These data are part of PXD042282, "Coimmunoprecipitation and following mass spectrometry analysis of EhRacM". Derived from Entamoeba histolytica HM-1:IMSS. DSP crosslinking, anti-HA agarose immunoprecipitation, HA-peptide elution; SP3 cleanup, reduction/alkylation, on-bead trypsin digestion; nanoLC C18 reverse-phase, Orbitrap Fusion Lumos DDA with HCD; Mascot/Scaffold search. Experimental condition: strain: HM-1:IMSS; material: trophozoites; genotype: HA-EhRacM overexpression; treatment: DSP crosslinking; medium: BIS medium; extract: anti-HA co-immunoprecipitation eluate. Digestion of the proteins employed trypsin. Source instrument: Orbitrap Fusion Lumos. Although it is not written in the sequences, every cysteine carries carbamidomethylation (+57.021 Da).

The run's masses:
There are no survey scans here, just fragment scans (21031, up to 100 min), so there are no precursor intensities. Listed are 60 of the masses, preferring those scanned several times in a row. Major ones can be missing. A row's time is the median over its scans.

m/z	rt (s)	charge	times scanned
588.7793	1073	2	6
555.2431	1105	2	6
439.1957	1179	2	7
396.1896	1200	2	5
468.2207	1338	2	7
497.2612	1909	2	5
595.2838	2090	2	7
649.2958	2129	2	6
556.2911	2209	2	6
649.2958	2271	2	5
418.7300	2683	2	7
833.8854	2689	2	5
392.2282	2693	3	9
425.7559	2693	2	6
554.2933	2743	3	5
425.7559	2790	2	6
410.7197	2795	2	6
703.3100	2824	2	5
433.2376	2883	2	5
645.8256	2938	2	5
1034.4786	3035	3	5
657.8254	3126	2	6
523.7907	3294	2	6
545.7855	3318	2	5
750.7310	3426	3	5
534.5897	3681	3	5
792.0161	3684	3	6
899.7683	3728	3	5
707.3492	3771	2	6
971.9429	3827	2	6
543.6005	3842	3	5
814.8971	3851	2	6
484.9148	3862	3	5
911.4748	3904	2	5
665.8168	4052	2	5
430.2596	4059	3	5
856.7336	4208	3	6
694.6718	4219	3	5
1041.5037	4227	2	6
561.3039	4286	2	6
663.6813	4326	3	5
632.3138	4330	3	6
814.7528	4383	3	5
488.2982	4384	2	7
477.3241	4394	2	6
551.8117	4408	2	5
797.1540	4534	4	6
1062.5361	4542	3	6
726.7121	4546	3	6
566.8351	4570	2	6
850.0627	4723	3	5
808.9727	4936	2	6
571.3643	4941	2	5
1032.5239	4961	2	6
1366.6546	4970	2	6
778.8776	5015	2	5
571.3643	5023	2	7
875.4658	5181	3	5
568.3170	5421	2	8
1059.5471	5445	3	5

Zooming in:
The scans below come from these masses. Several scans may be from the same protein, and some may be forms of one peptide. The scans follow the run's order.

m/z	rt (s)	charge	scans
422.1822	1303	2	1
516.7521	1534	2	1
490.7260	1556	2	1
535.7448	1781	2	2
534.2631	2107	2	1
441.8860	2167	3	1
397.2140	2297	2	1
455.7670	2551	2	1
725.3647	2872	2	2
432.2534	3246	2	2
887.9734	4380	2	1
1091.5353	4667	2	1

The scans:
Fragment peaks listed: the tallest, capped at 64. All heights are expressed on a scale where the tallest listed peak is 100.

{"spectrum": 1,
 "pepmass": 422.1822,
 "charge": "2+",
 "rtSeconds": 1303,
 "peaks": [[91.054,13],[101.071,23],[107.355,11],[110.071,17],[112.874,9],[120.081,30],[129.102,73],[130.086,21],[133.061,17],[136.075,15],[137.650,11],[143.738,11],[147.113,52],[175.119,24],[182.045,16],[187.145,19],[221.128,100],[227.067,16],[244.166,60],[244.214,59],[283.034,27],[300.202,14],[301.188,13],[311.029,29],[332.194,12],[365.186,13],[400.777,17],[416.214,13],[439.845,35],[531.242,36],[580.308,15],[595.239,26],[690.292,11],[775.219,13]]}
Best match: TFDDAM[Oxidation]K, 60%
From: deoxyribose-phosphate aldolase (EHI_121800, C4M5C6), if the peptide is right
Ion assignments:
120.081,immonium F
129.102,y1-H2O
130.086,y1-NH3
147.113,y1
221.128,a2
301.188,y3-CH4SO
365.186,y3
416.214,y4-CH4SO
531.242,y5-CH4SO
595.239,y5

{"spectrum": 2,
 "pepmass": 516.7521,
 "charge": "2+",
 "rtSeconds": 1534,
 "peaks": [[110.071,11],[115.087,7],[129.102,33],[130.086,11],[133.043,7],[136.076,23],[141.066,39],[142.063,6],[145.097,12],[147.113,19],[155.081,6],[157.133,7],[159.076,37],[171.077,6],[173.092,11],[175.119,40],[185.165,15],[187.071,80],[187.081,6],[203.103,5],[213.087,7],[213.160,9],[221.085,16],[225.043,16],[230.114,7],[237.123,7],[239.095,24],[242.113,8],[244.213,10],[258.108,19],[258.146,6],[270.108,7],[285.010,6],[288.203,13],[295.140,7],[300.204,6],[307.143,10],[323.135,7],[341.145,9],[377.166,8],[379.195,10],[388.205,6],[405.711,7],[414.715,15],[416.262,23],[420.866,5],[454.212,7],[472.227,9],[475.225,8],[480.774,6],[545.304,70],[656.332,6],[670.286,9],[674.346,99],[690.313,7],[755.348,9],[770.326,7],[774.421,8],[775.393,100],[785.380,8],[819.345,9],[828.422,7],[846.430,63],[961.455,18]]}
Best match: ADATEEQIR, 99%
From: deoxyribose-phosphate aldolase (EHI_121800, C4M5C6)
Ion assignments:
145.097,internal AT-CO
155.081,internal AT-H2O
159.076,a2
173.092,internal AT
175.119,y1
187.071,b2
230.114,a3
258.108,b3
288.203,y2
341.145,b4-H2O
379.195,y6-H2O²⁺
414.715,y7-H2O²⁺
416.262,y3
472.227,y8-H2O²⁺
545.304,y4
656.332,y5-H2O
674.346,y5
775.393,y6
828.422,y7-H2O
846.430,y7
961.455,y8

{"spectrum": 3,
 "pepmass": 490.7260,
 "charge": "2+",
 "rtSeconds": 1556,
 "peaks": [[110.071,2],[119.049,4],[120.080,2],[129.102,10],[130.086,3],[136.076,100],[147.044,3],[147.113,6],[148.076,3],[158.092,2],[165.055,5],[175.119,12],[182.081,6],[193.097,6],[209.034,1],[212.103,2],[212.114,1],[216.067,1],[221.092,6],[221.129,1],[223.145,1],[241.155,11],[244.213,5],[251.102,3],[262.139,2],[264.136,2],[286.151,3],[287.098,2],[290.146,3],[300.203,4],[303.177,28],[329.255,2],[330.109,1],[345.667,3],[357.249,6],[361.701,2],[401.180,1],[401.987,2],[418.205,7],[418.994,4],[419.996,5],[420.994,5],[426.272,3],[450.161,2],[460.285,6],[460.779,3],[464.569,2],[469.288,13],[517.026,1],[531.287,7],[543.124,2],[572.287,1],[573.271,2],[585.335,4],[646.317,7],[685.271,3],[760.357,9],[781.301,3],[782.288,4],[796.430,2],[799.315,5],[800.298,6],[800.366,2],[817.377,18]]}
Best match: YGNDIDQR, 99%
From: WD domain containing protein (EHI_023080, C4LUM0)
Ion assignments:
136.076,immonium Y
158.092,y1-NH3
175.119,y1
193.097,a2
221.092,b2
286.151,y2-NH3
287.098,internal GND
303.177,y2
401.180,y3-NH3
418.205,y3
450.161,b4
531.287,y4
646.317,y5
760.357,y6
817.377,y7

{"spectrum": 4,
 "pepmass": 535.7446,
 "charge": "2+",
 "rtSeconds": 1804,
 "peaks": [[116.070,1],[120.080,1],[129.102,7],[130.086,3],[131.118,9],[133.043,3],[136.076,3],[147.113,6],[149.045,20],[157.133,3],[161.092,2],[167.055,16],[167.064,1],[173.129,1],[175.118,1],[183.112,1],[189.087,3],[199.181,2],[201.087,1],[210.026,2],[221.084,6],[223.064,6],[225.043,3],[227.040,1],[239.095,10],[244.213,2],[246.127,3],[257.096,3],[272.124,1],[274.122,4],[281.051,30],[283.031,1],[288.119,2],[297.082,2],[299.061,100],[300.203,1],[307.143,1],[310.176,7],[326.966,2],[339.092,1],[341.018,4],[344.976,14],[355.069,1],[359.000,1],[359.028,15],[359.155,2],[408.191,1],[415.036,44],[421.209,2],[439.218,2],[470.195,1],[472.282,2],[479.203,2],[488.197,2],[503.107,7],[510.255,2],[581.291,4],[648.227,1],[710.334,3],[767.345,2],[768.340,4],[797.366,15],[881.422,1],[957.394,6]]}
Best match: LCSEAAEYK, 99%
From: deoxyribose-phosphate aldolase (EHI_121800, C4M5C6)
Ion assignments:
129.102,y1-H2O
130.086,y1-NH3
133.043,immonium C(cam)
136.076,immonium Y
147.113,y1
246.127,a2
274.122,b2
310.176,y2
421.209,y3-H2O
439.218,y3
470.195,y8-H2O²⁺
479.203,y8²⁺
510.255,y4
581.291,y5
710.334,y6
797.366,y7
957.394,y8

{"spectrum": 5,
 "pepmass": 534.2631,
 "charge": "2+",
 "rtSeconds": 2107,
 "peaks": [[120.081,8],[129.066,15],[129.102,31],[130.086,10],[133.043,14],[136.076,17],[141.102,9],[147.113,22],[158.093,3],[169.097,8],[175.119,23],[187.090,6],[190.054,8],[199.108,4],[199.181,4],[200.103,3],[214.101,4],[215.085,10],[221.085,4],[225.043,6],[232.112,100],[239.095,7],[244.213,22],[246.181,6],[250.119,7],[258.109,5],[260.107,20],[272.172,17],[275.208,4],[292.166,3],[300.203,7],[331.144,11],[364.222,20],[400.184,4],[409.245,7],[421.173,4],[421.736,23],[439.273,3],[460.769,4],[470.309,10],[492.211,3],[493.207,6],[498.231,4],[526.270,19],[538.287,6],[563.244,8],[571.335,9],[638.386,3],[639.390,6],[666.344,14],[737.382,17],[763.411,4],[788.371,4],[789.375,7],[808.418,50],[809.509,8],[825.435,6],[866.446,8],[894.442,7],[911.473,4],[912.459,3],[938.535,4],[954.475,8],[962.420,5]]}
Best match: CVAAGAEYVK, 99%
From: deoxyribose-phosphate aldolase (EHI_121800, C4M5C6)
Ion assignments:
129.066,internal AG
129.102,y1-H2O
130.086,y1-NH3
133.043,a1
136.076,immonium Y
147.113,y1
200.103,internal AAG
232.112,a2
246.181,y2
258.109,internal GAE
260.107,b2
331.144,b3
409.245,y3
421.173,internal GAEY
538.287,y4
666.344,y6
737.382,y7
808.418,y8

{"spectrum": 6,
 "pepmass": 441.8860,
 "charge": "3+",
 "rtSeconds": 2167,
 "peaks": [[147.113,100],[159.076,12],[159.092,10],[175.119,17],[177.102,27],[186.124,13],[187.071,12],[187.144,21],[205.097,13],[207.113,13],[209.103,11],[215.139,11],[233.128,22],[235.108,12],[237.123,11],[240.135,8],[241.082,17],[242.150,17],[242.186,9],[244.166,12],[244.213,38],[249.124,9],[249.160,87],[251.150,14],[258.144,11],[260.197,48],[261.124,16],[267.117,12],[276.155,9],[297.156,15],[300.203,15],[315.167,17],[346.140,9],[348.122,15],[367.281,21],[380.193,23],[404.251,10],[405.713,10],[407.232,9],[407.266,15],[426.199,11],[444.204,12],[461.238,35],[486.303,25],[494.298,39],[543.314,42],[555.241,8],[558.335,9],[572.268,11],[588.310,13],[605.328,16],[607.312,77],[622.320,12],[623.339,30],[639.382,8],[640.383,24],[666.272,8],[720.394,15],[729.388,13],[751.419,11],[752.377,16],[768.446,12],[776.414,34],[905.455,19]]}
Best match: KGEEQEESFIK, 99%
From: Dolichyl-diphosphooligosaccharide--protein glycosyltransferase subunit OST2 (EHI_103780, C4LVM0)
Ion assignments:
147.113,y1
186.124,b2
242.186,y2-H2O
260.197,y2
297.156,b3-H2O
315.167,b3
407.266,y3
426.199,b4-H2O
444.204,b4
494.298,y4
555.241,b5-NH3
572.268,b5
605.328,y5-H2O
623.339,y5
752.377,y6

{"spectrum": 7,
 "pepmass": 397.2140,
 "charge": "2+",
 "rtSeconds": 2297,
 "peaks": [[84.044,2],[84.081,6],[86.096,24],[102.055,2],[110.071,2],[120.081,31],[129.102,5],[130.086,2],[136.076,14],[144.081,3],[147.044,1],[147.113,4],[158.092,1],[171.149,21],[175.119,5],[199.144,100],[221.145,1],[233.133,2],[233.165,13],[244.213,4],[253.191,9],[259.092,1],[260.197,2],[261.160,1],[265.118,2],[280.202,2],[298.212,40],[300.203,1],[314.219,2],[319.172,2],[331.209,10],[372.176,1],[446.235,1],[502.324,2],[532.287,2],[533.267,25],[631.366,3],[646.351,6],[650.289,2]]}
Best match: FLSDGVR, 90%
From: Ubiquitin-like protein (EHI_170060, C4M1C8)
Ion assignments:
86.096,immonium L/I
120.081,immonium F
158.092,y1-NH3
175.119,y1
233.165,a2
261.160,b2
331.209,y3
446.235,y4
533.267,y5
646.351,y6

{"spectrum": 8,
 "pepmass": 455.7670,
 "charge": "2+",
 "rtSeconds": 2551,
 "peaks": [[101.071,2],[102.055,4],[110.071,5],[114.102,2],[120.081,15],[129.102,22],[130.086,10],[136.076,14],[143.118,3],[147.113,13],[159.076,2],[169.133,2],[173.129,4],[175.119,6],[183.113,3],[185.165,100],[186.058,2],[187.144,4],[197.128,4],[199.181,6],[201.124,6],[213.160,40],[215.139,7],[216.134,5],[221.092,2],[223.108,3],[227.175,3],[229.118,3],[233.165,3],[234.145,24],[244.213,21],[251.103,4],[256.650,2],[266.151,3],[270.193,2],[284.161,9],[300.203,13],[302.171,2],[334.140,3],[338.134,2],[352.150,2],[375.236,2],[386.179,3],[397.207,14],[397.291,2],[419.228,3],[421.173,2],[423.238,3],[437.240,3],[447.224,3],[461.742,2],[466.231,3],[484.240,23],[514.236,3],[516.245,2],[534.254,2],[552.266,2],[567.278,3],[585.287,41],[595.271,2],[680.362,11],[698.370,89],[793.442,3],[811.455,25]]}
Best match: VLLTSYSK, 99%
From: Dolichyl-diphosphooligosaccharide--protein glycosyltransferase subunit OST2 (EHI_103780, C4LVM0)
Ion assignments:
129.102,y1-H2O
130.086,y1-NH3
136.076,immonium Y
147.113,y1
185.165,a2
187.144,internal LT-CO
197.128,internal LT-H2O
199.181,internal LL-CO
213.160,b2
215.139,internal LT
216.134,y2-H2O
223.108,internal SY-CO
227.175,internal LL
234.145,y2
251.103,internal SY
284.161,internal LTS-H2O
302.171,internal LTS
334.140,internal TSY-H2O
338.134,internal SYS
352.150,internal TSY
397.207,y3
466.231,y4-H2O
484.240,y4
567.278,y5-H2O
585.287,y5
680.362,y6-H2O
698.370,y6
793.442,y7-H2O
811.455,y7

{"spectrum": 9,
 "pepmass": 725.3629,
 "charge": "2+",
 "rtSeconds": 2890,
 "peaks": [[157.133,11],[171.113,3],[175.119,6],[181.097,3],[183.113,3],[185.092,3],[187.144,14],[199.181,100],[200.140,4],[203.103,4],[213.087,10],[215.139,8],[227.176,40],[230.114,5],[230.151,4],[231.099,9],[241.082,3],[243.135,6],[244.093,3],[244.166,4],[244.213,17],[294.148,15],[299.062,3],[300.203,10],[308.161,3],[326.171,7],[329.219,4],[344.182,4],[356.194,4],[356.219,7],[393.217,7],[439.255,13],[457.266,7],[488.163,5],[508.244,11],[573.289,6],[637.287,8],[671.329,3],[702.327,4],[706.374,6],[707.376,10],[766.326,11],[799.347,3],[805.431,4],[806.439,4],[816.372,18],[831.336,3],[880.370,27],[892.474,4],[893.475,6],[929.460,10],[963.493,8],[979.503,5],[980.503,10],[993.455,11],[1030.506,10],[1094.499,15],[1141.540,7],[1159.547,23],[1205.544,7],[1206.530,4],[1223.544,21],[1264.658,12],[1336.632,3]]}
Best match: LIETINEEDVM[Oxidation]K, 99%
From: UDP-N-acetylglucosamine transferase subunit ALG14 (EHI_049660, C4LUG7)
Ion assignments:
187.144,internal TI-CO
199.181,a2
203.103,internal ET-CO
213.087,internal ET-H2O
215.139,internal TI
227.176,b2
230.151,y2-CH4SO
231.099,internal ET
243.135,internal IE
244.093,internal NE
294.148,y2
326.171,internal IET-H2O
329.219,y3-CH4SO
344.182,internal IET
356.219,b3
393.217,y3
439.255,b4-H2O
457.266,b4
488.163,internal NEED
508.244,y4
573.289,y5-CH4SO
637.287,y5
702.327,y6-CH4SO
766.326,y6
816.372,y7-CH4SO
880.370,y7
929.460,y8-CH4SO
993.455,y8
1030.506,y9-CH4SO
1094.499,y9
1159.547,y10-CH4SO
1205.544,y10-H2O
1206.530,y10-NH3
1223.544,y10
1336.632,y11

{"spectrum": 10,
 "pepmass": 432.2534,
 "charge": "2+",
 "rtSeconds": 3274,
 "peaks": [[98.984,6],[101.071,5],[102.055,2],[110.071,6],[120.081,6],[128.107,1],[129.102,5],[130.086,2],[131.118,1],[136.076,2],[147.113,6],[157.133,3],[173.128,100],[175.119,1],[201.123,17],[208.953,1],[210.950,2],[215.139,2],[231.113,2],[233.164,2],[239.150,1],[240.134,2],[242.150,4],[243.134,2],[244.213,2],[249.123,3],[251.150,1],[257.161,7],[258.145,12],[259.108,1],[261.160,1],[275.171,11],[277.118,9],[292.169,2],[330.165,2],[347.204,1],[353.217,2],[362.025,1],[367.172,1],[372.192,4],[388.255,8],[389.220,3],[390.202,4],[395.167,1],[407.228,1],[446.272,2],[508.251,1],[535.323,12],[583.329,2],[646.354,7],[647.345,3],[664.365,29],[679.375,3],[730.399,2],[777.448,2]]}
Best match: INTFIQK, 45% / QLFEKAK, 15%
From: Nucleolar complex protein 2 homolog, putative (EHI_105790, C4M9H6), if the peptide is right
Ion assignments (best match):
101.071,immonium Q
120.081,immonium F
129.102,y1-H2O
130.086,y1-NH3
147.113,y1
257.161,y2-H2O
258.145,y2-NH3
275.171,y2
388.255,y3
535.323,y4

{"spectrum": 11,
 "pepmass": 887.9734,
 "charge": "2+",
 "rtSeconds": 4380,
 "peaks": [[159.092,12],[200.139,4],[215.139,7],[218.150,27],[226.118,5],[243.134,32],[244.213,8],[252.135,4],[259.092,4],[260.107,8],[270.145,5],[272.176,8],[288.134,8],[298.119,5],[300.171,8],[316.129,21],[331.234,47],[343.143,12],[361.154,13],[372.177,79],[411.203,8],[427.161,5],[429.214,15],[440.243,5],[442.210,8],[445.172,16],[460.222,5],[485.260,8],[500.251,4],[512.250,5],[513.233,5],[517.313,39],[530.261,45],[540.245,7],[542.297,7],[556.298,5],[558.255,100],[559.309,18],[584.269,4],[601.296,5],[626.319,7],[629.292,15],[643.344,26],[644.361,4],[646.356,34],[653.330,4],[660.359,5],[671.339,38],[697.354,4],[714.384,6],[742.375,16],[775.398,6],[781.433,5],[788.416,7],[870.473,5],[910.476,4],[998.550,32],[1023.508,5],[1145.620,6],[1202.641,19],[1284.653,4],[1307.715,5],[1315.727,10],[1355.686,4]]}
Best match: VCTVIGFPLGATPSEVK, 99%
From: deoxyribose-phosphate aldolase (EHI_121800, C4M5C6)
Ion assignments:
260.107,b2
343.143,b3-H2O
361.154,b3
442.210,b4-H2O
460.222,b4
559.309,y5
660.359,y6
788.416,y8
998.550,y10
1145.620,y11
1202.641,y12
1315.727,y13

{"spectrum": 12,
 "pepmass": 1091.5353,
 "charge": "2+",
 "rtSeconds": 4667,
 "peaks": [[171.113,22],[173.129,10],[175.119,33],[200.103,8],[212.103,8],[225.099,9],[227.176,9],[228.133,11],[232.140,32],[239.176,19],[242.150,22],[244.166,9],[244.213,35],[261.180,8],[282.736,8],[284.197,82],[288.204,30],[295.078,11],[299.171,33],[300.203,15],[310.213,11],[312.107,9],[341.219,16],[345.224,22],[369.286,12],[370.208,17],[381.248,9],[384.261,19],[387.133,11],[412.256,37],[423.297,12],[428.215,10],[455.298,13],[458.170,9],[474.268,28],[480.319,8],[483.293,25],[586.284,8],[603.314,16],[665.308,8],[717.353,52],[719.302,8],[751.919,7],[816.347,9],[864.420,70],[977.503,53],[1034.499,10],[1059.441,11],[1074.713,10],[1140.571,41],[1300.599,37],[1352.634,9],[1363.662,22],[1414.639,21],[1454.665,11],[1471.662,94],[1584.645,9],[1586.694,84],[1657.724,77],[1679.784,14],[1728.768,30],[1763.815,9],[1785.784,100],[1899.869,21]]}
Best match: IGIIGAADGNCYLFNEELGR, 99%
From: WD domain containing protein (EHI_023080, C4LUM0)
Ion assignments:
171.113,b2
175.119,y1
200.103,internal GAA
227.176,internal II
232.140,y2
242.150,internal IGA
284.197,b3
341.219,internal GIIG
345.224,y3
474.268,y4
586.284,y5-NH3
603.314,y5
717.353,y6
864.420,y7
977.503,y8
1140.571,y9
1300.599,y10
1414.639,y11
1471.662,y12
1586.694,y13
1657.724,y14
1728.768,y15
1785.784,y16

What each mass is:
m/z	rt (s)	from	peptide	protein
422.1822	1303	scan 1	TFDDAM[Oxidation]K (uncertain)	deoxyribose-phosphate aldolase (C4M5C6), if the peptide is right
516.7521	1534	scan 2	ADATEEQIR	deoxyribose-phosphate aldolase (C4M5C6)
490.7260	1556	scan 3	YGNDIDQR	WD domain containing protein (C4LUM0)
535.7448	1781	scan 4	LCSEAAEYK	deoxyribose-phosphate aldolase (C4M5C6)
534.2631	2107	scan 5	CVAAGAEYVK	deoxyribose-phosphate aldolase (C4M5C6)
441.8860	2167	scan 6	KGEEQEESFIK	Dolichyl-diphosphooligosaccharide--protein glycosyltransferase subunit OST2 (C4LVM0)
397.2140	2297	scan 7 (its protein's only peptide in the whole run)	FLSDGVR	Ubiquitin-like protein (C4M1C8) (rests on one peptide)
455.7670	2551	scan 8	VLLTSYSK	Dolichyl-diphosphooligosaccharide--protein glycosyltransferase subunit OST2 (C4LVM0)
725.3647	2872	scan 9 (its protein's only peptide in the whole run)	LIETINEEDVM[Oxidation]K	UDP-N-acetylglucosamine transferase subunit ALG14 (C4LUG7) (rests on one peptide)
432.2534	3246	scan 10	INTFIQK (only a guess)	Nucleolar complex protein 2 homolog, putative (C4M9H6), if the peptide is right
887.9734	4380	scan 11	VCTVIGFPLGATPSEVK	deoxyribose-phosphate aldolase (C4M5C6)
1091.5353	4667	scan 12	IGIIGAADGNCYLFNEELGR	WD domain containing protein (C4LUM0)

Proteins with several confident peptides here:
- Scans 2, 4, 5 and 11: 4 peptides of deoxyribose-phosphate aldolase (EHI_121800, C4M5C6). These scans cover residues 17-25, 27-35, 60-76 and 145-154 of its 218 residues. Scan 1 may belong here too.
- Scans 3 and 12: 2 peptides of WD domain containing protein (EHI_023080, C4LUM0). These scans cover residues 85-92 and 279-298 of its 425 residues.
- Scans 6 and 8: 2 peptides of Dolichyl-diphosphooligosaccharide--protein glycosyltransferase subunit OST2 (EHI_103780, C4LVM0). These scans cover residues 12-30 of its 118 residues.